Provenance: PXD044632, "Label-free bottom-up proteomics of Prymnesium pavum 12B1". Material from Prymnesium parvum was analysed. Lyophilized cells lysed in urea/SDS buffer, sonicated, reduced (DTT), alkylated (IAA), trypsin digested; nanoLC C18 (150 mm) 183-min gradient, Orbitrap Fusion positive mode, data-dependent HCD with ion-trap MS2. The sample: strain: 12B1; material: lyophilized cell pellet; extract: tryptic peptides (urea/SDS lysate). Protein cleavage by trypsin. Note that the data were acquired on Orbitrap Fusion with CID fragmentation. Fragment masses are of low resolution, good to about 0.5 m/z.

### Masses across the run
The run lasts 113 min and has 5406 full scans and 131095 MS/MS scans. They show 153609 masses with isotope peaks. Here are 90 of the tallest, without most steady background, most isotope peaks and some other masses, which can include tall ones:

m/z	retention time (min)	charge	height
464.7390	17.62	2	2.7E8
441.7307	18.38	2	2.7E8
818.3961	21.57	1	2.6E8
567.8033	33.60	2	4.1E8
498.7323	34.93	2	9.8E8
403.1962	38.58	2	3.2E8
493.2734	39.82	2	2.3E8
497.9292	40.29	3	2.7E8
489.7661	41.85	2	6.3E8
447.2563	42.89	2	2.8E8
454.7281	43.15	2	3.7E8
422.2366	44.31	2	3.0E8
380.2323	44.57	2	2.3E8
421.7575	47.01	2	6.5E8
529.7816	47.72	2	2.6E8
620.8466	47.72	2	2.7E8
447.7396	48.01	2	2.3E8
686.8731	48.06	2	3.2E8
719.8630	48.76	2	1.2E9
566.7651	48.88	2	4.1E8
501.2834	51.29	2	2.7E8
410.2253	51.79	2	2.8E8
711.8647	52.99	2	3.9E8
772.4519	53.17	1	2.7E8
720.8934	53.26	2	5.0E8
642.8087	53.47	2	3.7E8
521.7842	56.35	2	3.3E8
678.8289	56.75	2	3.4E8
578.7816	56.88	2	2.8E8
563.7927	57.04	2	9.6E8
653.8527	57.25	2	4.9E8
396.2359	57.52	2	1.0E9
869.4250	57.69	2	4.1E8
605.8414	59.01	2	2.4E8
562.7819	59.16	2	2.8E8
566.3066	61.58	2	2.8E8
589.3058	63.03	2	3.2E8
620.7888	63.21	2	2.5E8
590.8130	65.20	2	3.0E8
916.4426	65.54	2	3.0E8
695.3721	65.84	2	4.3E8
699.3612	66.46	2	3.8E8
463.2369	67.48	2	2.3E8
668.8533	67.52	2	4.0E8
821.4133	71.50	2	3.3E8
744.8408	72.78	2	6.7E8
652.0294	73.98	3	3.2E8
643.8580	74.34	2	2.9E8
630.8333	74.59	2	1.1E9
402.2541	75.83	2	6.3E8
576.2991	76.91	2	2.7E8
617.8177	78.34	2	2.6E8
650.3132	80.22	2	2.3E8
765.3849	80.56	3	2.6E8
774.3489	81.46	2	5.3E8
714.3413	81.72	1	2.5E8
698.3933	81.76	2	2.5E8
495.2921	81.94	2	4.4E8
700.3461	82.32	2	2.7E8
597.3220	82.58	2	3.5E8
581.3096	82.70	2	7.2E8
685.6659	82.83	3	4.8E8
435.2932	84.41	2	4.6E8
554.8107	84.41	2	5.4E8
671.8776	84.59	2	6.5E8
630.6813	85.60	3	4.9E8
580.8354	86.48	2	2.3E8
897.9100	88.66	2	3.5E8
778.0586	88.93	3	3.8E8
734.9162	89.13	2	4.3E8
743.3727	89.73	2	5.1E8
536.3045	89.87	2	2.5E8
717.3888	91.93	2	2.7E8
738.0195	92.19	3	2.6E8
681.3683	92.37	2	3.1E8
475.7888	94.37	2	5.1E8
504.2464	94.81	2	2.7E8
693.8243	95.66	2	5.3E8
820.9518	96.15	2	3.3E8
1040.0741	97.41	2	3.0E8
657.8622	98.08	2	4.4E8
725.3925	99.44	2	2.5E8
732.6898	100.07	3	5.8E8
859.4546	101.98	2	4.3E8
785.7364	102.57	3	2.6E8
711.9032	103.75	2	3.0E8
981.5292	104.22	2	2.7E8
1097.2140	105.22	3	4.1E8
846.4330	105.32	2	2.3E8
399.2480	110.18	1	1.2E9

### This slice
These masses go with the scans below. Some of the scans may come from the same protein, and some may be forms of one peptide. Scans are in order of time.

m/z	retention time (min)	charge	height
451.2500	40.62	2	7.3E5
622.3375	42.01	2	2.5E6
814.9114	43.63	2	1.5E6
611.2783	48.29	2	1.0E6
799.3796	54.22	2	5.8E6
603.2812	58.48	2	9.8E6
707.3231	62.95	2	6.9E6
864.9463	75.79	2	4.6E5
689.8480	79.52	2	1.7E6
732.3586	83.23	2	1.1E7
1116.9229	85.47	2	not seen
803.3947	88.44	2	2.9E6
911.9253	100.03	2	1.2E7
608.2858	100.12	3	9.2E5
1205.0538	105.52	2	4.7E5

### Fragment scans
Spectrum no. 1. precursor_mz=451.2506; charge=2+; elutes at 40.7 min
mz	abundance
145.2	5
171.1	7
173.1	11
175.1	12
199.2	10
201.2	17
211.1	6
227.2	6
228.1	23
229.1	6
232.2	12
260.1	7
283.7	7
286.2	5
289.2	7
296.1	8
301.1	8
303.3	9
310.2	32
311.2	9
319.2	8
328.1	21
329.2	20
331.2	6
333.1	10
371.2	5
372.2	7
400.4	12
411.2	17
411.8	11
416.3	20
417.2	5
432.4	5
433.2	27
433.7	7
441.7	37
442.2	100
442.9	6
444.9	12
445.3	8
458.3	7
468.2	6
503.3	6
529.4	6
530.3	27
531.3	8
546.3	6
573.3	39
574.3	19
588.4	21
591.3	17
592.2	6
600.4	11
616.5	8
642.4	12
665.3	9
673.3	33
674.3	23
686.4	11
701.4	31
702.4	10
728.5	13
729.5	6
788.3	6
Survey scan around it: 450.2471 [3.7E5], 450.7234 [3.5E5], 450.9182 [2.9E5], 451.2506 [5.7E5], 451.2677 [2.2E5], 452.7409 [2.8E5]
Candidate peptides:
1. EAQLEALK - fairly high
Peaks accounted for: [(573.3, "y5"), (701.4, "y6"), (329.2, "b3"), (574.3, "y5 iso1"), (201.2, "b2"), (642.4, "b6"), (173.1, "a2"), (702.4, "y6 iso1"), (301.1, "a3"), (260.1, "y2"), (331.2, "y3")]

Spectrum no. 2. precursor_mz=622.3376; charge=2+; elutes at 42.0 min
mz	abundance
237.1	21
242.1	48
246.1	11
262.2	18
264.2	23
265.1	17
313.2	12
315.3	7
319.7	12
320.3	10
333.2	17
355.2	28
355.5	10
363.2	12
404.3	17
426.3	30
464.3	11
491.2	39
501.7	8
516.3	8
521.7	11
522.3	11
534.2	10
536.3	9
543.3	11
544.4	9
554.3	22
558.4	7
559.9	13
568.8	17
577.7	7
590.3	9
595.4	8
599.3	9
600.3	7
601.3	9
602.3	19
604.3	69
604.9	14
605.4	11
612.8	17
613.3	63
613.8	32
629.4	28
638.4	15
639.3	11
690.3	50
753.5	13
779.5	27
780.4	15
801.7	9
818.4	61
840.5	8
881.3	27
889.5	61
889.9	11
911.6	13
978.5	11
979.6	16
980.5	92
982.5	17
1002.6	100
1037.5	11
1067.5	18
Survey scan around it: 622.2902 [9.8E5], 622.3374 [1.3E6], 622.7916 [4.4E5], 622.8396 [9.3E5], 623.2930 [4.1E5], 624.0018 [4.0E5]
Candidate peptides:
1. LQLAQAQSAASR - high
Peaks accounted for: [(1002.6, "y10"), (613.3, "prec-H2O++"), (818.4, "y8"), (889.5, "y9"), (690.3, "y7"), (242.1, "b2"), (491.2, "y5"), (426.3, "b4"), (355.2, "b3"), (554.3, "b5"), (262.2, "y2"), (333.2, "y3"), (982.5, "b10"), (404.3, "y4"), (911.6, "b9"), (753.5, "b7"), (601.3, "y6-H2O"), (536.3, "b5-H2O"), (840.5, "b8"), (501.7, "y10++"), (315.3, "y3-H2O")]

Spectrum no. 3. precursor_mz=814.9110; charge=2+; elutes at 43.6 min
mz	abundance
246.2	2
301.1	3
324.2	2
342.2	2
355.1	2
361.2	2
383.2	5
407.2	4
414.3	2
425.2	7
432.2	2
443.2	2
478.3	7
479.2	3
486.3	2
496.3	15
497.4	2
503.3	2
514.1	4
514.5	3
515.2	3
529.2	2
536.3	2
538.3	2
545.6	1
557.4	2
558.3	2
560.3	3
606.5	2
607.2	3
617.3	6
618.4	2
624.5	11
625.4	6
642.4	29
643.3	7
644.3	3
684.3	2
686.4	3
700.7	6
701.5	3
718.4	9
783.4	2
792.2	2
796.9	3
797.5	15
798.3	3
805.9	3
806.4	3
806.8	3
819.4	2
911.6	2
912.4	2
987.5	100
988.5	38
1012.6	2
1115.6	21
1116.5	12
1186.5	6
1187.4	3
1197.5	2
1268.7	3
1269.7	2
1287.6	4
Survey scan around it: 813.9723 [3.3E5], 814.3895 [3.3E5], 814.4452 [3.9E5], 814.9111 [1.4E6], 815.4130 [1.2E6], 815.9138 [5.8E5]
Candidate peptides:
1. EVLTAQPATTGGAADAR - high
Peaks accounted for: [(987.5, "y11"), (988.5, "y11 iso1"), (642.4, "b6"), (1115.6, "y12"), (496.3, "b5-H2O"), (1116.5, "y12 iso1"), (624.5, "b6-H2O"), (718.4, "y8"), (425.2, "b4-H2O"), (643.3, "b6 iso1"), (1186.5, "y13"), (617.3, "y7"), (1287.6, "y14"), (1268.7, "b14"), (1187.4, "y13 iso1"), (805.9, "prec-H2O++"), (560.3, "y6"), (443.2, "b4"), (503.3, "y5"), (618.4, "y7 iso1"), (246.2, "y2"), (1012.6, "b10"), (342.2, "b3"), (432.2, "y4"), (361.2, "y3"), (497.4, "b5-H2O iso1"), (324.2, "b3-H2O")]

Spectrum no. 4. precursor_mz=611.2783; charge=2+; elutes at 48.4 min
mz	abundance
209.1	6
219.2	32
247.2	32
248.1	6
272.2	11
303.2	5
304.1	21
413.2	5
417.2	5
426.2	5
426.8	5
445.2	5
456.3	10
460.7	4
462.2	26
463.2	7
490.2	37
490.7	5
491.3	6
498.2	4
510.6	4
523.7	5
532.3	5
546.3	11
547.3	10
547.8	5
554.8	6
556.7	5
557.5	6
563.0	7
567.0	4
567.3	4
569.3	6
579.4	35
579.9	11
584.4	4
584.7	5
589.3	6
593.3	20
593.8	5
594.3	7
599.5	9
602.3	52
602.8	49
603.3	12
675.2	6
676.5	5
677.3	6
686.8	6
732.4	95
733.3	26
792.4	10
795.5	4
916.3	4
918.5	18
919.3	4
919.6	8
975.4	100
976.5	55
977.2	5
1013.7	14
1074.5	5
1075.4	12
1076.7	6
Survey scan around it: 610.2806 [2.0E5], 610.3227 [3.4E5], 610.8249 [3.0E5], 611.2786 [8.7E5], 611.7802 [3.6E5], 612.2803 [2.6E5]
Candidate peptides:
1. M(+15.99)VGWGEENGVK - high
Peaks accounted for: [(975.4, "y9"), (732.4, "y7"), (602.3, "prec-H2O++"), (490.2, "b4"), (247.2, "b2"), (219.2, "a2"), (733.3, "y7 iso1"), (462.2, "a4"), (304.1, "b3"), (918.5, "y8"), (1075.4, "b10"), (546.3, "y5"), (547.3, "b5"), (303.2, "y3"), (417.2, "y4"), (1074.5, "y10")]

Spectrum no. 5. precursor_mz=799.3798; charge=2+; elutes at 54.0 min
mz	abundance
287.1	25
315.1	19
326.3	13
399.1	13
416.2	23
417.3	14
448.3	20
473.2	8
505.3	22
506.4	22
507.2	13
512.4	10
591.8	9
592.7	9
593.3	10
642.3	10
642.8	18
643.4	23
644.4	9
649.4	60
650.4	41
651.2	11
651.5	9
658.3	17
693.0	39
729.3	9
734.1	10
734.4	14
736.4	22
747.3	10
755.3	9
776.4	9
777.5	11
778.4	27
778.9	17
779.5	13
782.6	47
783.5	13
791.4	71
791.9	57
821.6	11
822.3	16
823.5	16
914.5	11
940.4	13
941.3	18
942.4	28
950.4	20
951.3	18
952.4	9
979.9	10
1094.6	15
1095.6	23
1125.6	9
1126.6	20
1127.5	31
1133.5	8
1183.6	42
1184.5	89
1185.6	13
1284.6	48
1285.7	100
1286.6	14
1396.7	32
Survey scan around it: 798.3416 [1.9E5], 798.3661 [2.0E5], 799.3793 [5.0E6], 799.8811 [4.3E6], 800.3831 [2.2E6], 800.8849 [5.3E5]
Candidate peptides:
1. SGAVTGGQYQGSGPFGK - fairly high
Peaks accounted for: [(649.4, "y7"), (416.2, "b5"), (505.3, "y5"), (448.3, "y4"), (315.1, "b4"), (658.3, "b8"), (940.4, "y9"), (777.5, "y8"), (642.3, "y13++"), (591.8, "y12++"), (1125.6, "y11"), (473.2, "b6"), (1133.5, "b13-NH3")]

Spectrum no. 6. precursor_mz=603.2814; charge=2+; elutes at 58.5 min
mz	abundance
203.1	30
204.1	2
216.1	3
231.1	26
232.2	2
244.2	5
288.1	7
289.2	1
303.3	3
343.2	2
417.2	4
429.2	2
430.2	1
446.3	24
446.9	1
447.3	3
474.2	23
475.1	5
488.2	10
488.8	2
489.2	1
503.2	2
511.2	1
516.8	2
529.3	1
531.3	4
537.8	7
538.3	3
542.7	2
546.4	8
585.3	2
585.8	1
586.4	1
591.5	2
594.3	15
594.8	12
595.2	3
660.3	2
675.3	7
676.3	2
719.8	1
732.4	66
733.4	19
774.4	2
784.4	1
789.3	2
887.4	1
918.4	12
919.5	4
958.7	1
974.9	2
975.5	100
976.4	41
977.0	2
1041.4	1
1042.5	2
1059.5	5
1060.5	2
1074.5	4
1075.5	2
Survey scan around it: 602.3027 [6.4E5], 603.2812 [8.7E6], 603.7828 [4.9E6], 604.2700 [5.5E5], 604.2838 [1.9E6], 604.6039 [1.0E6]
Against scan 4, this peptide measures about 15.99 Da lighter. Recurring here: that scan's y3, y4, y5, y7, y8, y9 and y10. Shifted by that mass: scan 4's b2 to 231.1, b3 to 288.1, b4 to 474.2, b5 to 531.3, b10 to 1059.5.
Candidate peptides:
1. MVGWGEENGVK - high
Peaks accounted for: [(975.5, "y9"), (732.4, "y7"), (976.4, "y9 iso1"), (203.1, "a2"), (231.1, "b2"), (446.3, "a4"), (474.2, "b4"), (733.4, "y7 iso1"), (594.3, "prec-H2O++"), (918.4, "y8"), (488.2, "y9++"), (546.4, "y5"), (288.1, "b3"), (537.8, "y10++"), (675.3, "y6"), (1059.5, "b10"), (475.1, "b4 iso1"), (919.5, "y8 iso1"), (1074.5, "y10"), (531.3, "b5"), (417.2, "y4"), (303.3, "y3"), (1060.5, "b10 iso1"), (660.3, "b6"), (676.3, "y6 iso1"), (1075.5, "y10 iso1"), (789.3, "b7")]

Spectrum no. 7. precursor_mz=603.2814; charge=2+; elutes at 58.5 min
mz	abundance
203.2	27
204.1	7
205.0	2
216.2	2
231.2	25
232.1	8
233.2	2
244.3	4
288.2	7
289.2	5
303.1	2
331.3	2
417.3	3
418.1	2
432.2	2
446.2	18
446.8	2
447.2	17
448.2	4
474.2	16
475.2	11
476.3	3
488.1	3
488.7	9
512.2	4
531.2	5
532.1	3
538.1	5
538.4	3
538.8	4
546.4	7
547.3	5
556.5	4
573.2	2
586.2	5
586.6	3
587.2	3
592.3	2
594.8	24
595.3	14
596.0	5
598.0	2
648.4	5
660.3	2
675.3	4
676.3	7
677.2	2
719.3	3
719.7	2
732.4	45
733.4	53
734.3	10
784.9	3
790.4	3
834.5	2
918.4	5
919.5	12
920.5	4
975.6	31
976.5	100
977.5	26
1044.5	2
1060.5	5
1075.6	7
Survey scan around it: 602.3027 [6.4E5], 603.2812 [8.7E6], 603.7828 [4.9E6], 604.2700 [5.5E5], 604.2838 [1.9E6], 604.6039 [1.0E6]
The same precursor as scan 6 and at about the same time. Recurring here: scan 6's y3, y4, y5, y6, y7, y8, y9 and y9++.
Candidate peptides:
1. MVGWGEENGVK - high
Peaks accounted for: [(732.4, "y7"), (975.6, "y9"), (203.2, "a2"), (231.2, "b2"), (446.2, "a4"), (474.2, "b4"), (488.7, "y9++"), (288.2, "b3"), (546.4, "y5"), (918.4, "y8"), (531.2, "b5"), (675.3, "y6"), (417.3, "y4"), (660.3, "b6"), (303.1, "y3")]

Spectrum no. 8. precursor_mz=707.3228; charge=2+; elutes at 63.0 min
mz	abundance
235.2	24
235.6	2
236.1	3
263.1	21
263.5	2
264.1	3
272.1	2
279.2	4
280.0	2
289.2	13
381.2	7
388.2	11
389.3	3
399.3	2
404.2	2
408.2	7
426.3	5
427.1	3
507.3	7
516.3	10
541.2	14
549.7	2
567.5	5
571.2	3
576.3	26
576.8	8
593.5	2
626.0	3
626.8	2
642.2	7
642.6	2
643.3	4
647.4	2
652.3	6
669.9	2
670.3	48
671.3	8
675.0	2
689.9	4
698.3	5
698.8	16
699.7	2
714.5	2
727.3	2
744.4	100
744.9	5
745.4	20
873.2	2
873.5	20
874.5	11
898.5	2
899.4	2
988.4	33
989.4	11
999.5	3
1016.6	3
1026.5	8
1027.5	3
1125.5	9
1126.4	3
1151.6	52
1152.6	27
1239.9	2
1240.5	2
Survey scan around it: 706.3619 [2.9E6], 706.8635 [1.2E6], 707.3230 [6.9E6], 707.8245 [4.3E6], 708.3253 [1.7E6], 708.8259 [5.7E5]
Candidate peptides:
1. YVYDEPMQVNR - high
Peaks accounted for: [(744.4, "y6"), (1151.6, "y9"), (670.3, "b5"), (988.4, "y8"), (1152.6, "y9 iso1"), (576.3, "y9++"), (235.2, "a2"), (263.1, "b2"), (873.5, "y7"), (541.2, "b4"), (289.2, "y2"), (388.2, "y3"), (989.4, "y8 iso1"), (874.5, "y7 iso1"), (516.3, "y4"), (1125.5, "b9"), (1026.5, "b8"), (671.3, "b5 iso1"), (408.2, "b3-H2O"), (642.2, "a5"), (652.3, "b5-H2O"), (698.3, "prec-H2O++"), (426.3, "b3"), (1126.4, "b9 iso1"), (1027.5, "b8 iso1"), (389.3, "y3 iso1"), (626.0, "y10++"), (727.3, "y6-NH3"), (647.4, "y5")]

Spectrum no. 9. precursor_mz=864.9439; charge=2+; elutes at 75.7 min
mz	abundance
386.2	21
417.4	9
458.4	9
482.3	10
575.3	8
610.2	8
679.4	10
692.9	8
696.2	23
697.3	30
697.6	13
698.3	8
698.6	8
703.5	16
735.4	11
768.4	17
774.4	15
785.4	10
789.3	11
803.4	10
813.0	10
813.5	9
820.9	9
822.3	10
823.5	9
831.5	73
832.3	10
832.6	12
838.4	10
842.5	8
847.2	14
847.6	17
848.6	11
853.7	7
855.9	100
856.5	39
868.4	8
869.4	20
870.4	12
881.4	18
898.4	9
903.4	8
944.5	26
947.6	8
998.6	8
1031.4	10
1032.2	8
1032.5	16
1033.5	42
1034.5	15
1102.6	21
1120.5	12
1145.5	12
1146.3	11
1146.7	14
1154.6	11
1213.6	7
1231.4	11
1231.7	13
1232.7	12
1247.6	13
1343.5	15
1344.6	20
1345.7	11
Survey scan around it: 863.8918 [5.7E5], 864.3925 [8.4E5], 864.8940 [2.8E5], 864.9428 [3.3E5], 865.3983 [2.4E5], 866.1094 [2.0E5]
Candidate peptides:
1. ANAQIESALGAQSAELR - high
Peaks accounted for: [(855.9, "prec-H2O++"), (831.5, "y8"), (697.3, "b7-NH3"), (944.5, "y9"), (1102.6, "y11"), (1344.6, "y13"), (881.4, "b9-NH3"), (768.4, "b8-NH3"), (703.5, "y6"), (774.4, "y7"), (1231.7, "y12"), (1232.7, "y12 iso1"), (1154.6, "b12"), (1345.7, "y13 iso1"), (785.4, "b8"), (832.3, "y8 iso1"), (417.4, "y3"), (898.4, "b9"), (813.5, "y8-H2O"), (575.3, "y5"), (610.2, "b6-NH3")]

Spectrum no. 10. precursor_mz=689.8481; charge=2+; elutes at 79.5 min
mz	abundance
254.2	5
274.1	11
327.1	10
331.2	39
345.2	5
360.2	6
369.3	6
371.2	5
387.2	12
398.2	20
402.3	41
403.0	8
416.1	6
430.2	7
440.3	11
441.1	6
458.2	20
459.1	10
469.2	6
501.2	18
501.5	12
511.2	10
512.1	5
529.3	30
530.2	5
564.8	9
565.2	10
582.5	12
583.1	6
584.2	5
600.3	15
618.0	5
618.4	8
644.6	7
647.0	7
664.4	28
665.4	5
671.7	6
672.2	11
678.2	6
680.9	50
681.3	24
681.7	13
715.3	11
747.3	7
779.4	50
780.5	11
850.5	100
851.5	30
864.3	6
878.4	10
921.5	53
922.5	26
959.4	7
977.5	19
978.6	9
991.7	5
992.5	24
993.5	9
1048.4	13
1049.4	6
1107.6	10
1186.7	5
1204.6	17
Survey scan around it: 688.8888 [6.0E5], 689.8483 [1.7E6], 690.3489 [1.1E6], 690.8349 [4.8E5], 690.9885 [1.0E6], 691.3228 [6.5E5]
Candidate peptides:
1. LSADAAADYVAGVR - high
Peaks accounted for: [(850.5, "y8"), (921.5, "y9"), (680.9, "prec-H2O++"), (779.4, "y7"), (402.3, "y4"), (331.2, "y3"), (529.3, "b6"), (851.5, "y8 iso1"), (664.4, "y6"), (922.5, "y9 iso1"), (992.5, "y10"), (458.2, "b5"), (977.5, "b10"), (501.2, "y5 or a6"), (1204.6, "b13"), (600.3, "b7"), (1048.4, "b11"), (387.2, "b4"), (440.3, "b5-H2O"), (780.5, "y7 iso1"), (274.1, "y2"), (715.3, "b8"), (1107.6, "y11"), (511.2, "b6-H2O"), (878.4, "b9"), (978.6, "b10 iso1"), (993.5, "y10 iso1"), (430.2, "a5"), (369.3, "b4-H2O"), (1049.4, "b11 iso1"), (1186.7, "b13-H2O"), (530.2, "b6 iso1"), (254.2, "b3-H2O"), (665.4, "y6 iso1")]

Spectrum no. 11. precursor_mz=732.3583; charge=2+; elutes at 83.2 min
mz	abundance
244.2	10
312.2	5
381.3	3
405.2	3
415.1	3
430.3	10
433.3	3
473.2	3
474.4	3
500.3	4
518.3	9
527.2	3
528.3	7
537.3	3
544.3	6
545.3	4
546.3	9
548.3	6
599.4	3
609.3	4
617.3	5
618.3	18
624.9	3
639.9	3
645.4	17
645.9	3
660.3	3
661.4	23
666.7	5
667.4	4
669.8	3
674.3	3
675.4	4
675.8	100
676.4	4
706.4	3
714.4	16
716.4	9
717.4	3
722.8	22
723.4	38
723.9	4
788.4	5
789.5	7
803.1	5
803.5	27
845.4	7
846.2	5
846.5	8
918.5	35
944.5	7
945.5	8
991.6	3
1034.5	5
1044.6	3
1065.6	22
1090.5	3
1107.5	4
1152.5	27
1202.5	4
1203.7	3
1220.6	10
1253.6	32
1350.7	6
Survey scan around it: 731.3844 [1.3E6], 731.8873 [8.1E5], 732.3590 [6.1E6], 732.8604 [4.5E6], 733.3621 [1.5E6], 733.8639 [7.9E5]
Candidate peptides:
1. IPTSFDSATNWPK - high
Peaks accounted for: [(675.8, "y12++"), (723.4, "prec-H2O++"), (918.5, "y8"), (1253.6, "y11"), (803.5, "y7"), (1152.5, "y10"), (661.4, "b6"), (1065.6, "y9"), (618.3, "y11-H2O++"), (645.4, "y5"), (244.2, "y2"), (1220.6, "b11"), (430.3, "y3"), (518.3, "a5"), (716.4, "y6"), (546.3, "b5"), (528.3, "b5-H2O"), (1350.7, "y12"), (544.3, "y4"), (312.2, "b3"), (1034.5, "b10"), (1202.5, "b11-H2O"), (527.2, "y4-NH3"), (381.3, "b4-H2O"), (717.4, "y6 iso1")]

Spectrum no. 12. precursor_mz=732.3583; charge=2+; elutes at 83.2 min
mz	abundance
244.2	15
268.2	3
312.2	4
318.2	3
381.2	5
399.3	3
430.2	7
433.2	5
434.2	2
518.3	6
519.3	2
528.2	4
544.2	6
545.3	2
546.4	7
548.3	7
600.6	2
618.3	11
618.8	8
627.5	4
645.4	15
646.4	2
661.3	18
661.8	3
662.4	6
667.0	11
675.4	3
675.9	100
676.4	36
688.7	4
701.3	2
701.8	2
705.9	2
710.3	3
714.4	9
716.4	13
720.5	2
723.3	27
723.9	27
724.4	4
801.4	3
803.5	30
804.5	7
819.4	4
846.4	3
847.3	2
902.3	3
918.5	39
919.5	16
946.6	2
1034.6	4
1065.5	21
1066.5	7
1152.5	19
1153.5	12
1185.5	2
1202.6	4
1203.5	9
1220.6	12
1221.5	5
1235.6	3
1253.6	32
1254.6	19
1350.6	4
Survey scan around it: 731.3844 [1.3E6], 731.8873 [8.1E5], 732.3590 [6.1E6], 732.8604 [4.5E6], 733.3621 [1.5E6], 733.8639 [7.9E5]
Same precursor as scan 11 and at about the same time. Recurring here: scan 11's y6, y7, y8, y9, y10, y11, y12 and y12++.
Candidate peptides:
1. IPTSFDSATNWPK - high
Peaks accounted for: [(675.9, "y12++"), (918.5, "y8"), (1253.6, "y11"), (803.5, "y7"), (723.3, "prec-H2O++"), (1065.5, "y9"), (1152.5, "y10"), (1254.6, "y11 iso1"), (661.3, "b6"), (919.5, "y8 iso1"), (645.4, "y5"), (244.2, "y2"), (716.4, "y6"), (1220.6, "b11"), (1153.5, "y10 iso1"), (667.0, "y12-H2O++"), (618.3, "y11-H2O++"), (1203.5, "b11-NH3"), (804.5, "y7 iso1"), (546.4, "b5"), (1066.5, "y9 iso1"), (430.2, "y3"), (544.2, "y4"), (518.3, "a5"), (1221.5, "b11 iso1"), (381.2, "b4-H2O"), (819.4, "b8"), (1350.6, "y12"), (312.2, "b3"), (1202.6, "b11-H2O"), (528.2, "b5-H2O"), (1034.6, "b10"), (399.3, "b4"), (801.4, "b8-H2O"), (1235.6, "y11-H2O"), (545.3, "y4 iso1"), (646.4, "y5 iso1")]

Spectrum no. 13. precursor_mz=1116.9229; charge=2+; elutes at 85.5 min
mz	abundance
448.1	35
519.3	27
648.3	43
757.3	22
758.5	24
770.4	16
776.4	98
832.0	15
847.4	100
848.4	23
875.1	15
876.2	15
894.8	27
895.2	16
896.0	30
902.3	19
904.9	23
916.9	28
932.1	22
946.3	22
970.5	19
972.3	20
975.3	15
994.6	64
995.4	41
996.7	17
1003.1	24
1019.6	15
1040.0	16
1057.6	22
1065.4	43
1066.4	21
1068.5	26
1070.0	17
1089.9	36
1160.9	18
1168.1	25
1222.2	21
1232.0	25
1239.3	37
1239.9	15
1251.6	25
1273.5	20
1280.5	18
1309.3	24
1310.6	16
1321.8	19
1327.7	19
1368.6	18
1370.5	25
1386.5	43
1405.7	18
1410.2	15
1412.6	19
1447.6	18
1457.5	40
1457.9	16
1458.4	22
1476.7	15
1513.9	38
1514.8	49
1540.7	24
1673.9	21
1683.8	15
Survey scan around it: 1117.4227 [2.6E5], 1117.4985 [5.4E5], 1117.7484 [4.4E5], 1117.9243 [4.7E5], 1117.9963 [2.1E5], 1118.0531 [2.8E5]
Candidate peptides:
1. DQSNC(+57.02)GC(+57.02)C(+57.02)WAFAGAEAASDR - high
Peaks accounted for: [(847.4, "y9"), (776.4, "y8"), (994.6, "y10"), (1386.5, "b11"), (648.3, "y6"), (1065.4, "y11"), (1457.5, "b12"), (1239.3, "b10"), (448.1, "y4"), (894.8, "y16++"), (519.3, "y5"), (1251.6, "y12"), (1168.1, "b9"), (848.4, "y9 iso1"), (1066.4, "y11 iso1")]

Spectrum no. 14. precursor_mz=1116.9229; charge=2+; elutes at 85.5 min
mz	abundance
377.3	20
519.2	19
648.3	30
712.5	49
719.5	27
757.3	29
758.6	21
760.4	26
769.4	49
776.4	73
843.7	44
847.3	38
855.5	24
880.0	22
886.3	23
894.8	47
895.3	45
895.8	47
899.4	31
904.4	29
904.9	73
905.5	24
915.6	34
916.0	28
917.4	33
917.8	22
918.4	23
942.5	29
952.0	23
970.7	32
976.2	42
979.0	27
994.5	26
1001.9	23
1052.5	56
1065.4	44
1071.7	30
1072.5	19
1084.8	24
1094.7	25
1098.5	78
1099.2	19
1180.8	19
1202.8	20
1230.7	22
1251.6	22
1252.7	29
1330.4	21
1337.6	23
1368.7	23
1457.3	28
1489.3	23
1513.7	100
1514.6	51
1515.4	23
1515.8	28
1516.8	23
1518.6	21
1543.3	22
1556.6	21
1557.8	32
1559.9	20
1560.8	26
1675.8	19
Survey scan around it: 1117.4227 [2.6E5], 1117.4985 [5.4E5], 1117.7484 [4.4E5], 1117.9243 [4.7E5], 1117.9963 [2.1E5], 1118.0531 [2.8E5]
The same precursor as scan 13 and at about the same time. Recurring here: scan 13's y5, y6, y8, y9, y10, y11, y12 and y16++.
Candidate peptides:
1. DQSNC(+57.02)GC(+57.02)C(+57.02)WAFAGAEAASDR - high
Peaks accounted for: [(776.4, "y8"), (894.8, "y16++"), (1065.4, "y11"), (847.3, "y9"), (648.3, "y6"), (1457.3, "b12"), (719.5, "y7"), (994.5, "y10"), (952.0, "y17++"), (1251.6, "y12"), (377.3, "y3"), (519.2, "y5")]

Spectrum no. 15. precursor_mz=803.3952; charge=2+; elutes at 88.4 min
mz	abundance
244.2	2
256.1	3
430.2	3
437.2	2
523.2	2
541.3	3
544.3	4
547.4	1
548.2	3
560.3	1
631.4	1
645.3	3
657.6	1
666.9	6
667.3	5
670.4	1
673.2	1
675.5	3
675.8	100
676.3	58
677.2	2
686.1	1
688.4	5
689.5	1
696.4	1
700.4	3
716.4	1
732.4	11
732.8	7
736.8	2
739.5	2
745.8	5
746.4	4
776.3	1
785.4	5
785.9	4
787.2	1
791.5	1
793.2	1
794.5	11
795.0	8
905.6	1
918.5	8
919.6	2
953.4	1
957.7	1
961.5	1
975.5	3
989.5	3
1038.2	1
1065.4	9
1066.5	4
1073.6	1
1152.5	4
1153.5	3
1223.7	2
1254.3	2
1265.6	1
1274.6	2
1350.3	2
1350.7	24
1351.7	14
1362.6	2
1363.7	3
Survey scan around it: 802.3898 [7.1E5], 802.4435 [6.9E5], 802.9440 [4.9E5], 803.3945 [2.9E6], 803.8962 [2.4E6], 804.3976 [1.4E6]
Compared with scan 11, the neutral mass is about 142.07 Da heavier. Recurring here: that scan's y4, y5, y6, y8, y9, y10, y12 and y12++. Moved by the same mass: that scan's b5 to 688.4 (b7 here), b11 to 1362.6 (b13 here).
Candidate peptides:
1. AAIPTSFDSATNWPK - high
Peaks accounted for: [(675.8, "y12++"), (1350.7, "y12"), (1351.7, "y12 iso1"), (794.5, "prec-H2O++"), (732.4, "y13++"), (1065.4, "y9"), (918.5, "y8"), (666.9, "y12-H2O++"), (688.4, "b7"), (1066.5, "y9 iso1"), (544.3, "y4"), (1152.5, "y10"), (645.3, "y5"), (1153.5, "y10 iso1"), (430.2, "y3"), (256.1, "b3"), (541.3, "b6"), (1362.6, "b13"), (244.2, "y2"), (919.6, "y8 iso1"), (437.2, "b5-NH3"), (716.4, "y6"), (961.5, "b10"), (689.5, "b7 iso1")]

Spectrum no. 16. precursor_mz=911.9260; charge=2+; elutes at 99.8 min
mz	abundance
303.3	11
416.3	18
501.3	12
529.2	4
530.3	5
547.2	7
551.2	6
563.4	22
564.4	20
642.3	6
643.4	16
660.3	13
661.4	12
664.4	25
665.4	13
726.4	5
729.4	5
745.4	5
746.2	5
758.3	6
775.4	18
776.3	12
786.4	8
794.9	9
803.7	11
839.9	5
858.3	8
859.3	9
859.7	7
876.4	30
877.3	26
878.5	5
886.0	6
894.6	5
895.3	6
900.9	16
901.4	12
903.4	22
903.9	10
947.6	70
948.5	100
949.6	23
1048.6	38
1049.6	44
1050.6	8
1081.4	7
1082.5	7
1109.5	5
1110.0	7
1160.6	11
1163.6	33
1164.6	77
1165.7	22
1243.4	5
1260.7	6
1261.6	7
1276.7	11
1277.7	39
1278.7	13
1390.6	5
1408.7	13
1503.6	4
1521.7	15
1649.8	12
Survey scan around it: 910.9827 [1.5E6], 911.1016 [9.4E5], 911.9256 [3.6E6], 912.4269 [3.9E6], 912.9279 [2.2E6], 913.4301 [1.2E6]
Candidate peptides:
1. GC(+57.02)SGGQIDTPWTFIQR - high
Peaks accounted for: [(947.6, "y7"), (1048.6, "y8"), (1163.6, "y9"), (876.4, "b9"), (664.4, "y5"), (563.4, "y4"), (416.3, "y3"), (775.4, "b8"), (643.4, "b7-NH3"), (665.4, "y5 iso1"), (660.3, "b7"), (803.7, "y14++"), (1276.7, "y10"), (303.3, "y2"), (859.3, "b9-NH3"), (858.3, "b9-H2O"), (547.2, "b6"), (642.3, "b7-H2O"), (1260.7, "b12"), (758.3, "b8-NH3"), (530.3, "b6-NH3"), (1390.6, "b13-NH3"), (1243.4, "b12-NH3"), (1503.6, "b14-NH3"), (529.2, "b6-H2O")]

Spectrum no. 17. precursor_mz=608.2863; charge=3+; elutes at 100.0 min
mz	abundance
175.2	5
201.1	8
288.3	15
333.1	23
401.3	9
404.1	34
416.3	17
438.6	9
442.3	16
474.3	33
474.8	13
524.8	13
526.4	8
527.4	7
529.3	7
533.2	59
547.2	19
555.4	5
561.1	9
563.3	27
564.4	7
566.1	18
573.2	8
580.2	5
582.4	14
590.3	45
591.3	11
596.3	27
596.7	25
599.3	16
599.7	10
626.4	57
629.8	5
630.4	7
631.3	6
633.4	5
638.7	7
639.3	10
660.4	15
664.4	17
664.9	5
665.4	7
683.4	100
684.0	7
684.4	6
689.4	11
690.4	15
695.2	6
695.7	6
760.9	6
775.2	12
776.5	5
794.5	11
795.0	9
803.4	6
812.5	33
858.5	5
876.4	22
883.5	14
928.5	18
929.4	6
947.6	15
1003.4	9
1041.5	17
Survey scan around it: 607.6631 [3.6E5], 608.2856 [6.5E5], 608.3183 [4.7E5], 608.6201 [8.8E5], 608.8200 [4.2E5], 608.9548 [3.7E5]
The same neutral mass as scan 16, at another charge and at about the same time. Recurring here: that scan's b7, b8, b9, y3, y4, y5, y7 and y14++.
Candidate peptides:
1. GC(+57.02)SGGQIDTPWTFIQR - high
Peaks accounted for: [(474.3, "y7++"), (563.3, "y4"), (876.4, "b9"), (547.2, "b6"), (416.3, "y3"), (664.4, "y5"), (660.4, "b7"), (947.6, "y7"), (582.4, "y9++"), (883.5, "y15++"), (524.8, "y8++"), (775.2, "b8"), (794.5, "y14-H2O++"), (639.3, "y10++"), (438.6, "b9++"), (564.4, "y4 iso1"), (803.4, "y14++"), (760.9, "b14++"), (580.2, "b11++"), (175.2, "y1"), (858.5, "b9-H2O")]

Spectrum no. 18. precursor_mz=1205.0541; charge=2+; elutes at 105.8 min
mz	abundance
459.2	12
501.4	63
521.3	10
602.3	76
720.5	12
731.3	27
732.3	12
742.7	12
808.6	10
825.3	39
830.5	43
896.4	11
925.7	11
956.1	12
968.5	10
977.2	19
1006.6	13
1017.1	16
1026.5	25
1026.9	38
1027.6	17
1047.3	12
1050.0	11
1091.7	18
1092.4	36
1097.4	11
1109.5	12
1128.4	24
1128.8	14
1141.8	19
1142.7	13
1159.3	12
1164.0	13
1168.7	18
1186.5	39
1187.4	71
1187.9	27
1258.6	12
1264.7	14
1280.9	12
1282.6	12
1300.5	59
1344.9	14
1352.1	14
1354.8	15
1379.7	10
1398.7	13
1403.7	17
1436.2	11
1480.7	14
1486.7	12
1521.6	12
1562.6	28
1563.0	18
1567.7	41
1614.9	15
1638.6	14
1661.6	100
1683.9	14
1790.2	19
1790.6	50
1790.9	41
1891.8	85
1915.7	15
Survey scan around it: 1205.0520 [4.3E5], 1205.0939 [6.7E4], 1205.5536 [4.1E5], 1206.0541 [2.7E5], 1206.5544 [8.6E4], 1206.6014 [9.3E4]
Candidate peptides: unknown

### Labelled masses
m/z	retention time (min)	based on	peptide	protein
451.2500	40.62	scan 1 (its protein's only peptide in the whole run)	EAQLEALK	Uncharacterized protein (A0AB34INU8) (rests on one peptide)
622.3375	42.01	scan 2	LQLAQAQSAASR	AIR9-like A9 domain-containing protein (A0AB34J4L2)
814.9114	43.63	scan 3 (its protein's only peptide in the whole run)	EVLTAQPATTGGAADAR	UbiA prenyltransferase domain-containing protein 1 (A0AB34JAR3) (rests on one peptide)
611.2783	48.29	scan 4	M(+15.99)VGWGEENGVK	Peptidase C1A papain C-terminal domain-containing protein (A0AB34J3G5)
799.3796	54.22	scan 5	SGAVTGGQYQGSGPFGK	Peptidase C1A papain C-terminal domain-containing protein (A0AB34J3G5)
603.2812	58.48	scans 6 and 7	MVGWGEENGVK	Peptidase C1A papain C-terminal domain-containing protein (A0AB34J3G5)
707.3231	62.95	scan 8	YVYDEPMQVNR	Proteasome alpha-type subunits domain-containing protein (A0AB34JZS9)
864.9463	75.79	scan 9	ANAQIESALGAQSAELR	AIR9-like A9 domain-containing protein (A0AB34J4L2)
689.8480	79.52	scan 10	LSADAAADYVAGVR	Dihydroorotate dehydrogenase (quinone), mitochondrial (A0AB34ISH9)
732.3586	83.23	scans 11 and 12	IPTSFDSATNWPK	Peptidase C1A papain C-terminal domain-containing protein (A0AB34J3G5)
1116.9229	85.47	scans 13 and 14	DQSNC(+57.02)GC(+57.02)C(+57.02)WAFAGAEAASDR	Peptidase C1A papain C-terminal domain-containing protein (A0AB34J3G5)
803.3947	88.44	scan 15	AAIPTSFDSATNWPK	Peptidase C1A papain C-terminal domain-containing protein (A0AB34J3G5)
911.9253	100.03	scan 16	GC(+57.02)SGGQIDTPWTFIQR	Peptidase C1A papain C-terminal domain-containing protein (A0AB34J3G5)
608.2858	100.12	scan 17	GC(+57.02)SGGQIDTPWTFIQR	Peptidase C1A papain C-terminal domain-containing protein (A0AB34J3G5)
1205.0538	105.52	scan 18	unknown	-

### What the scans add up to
- Scans 2 and 9: 2 peptides of AIR9-like A9 domain-containing protein (AB1Y20_003692, A0AB34J4L2). These scans cover residues 61-77 and 140-151 of its 597 residues.
- Scans 4, 5, 6, 7, 11, 12, 13, 14, 15, 16 and 17: 6 peptides of Peptidase C1A papain C-terminal domain-containing protein (AB1Y20_006250, A0AB34J3G5). These scans cover residues 83-97, 107-126, 155-187 and 303-313 of its 363 residues.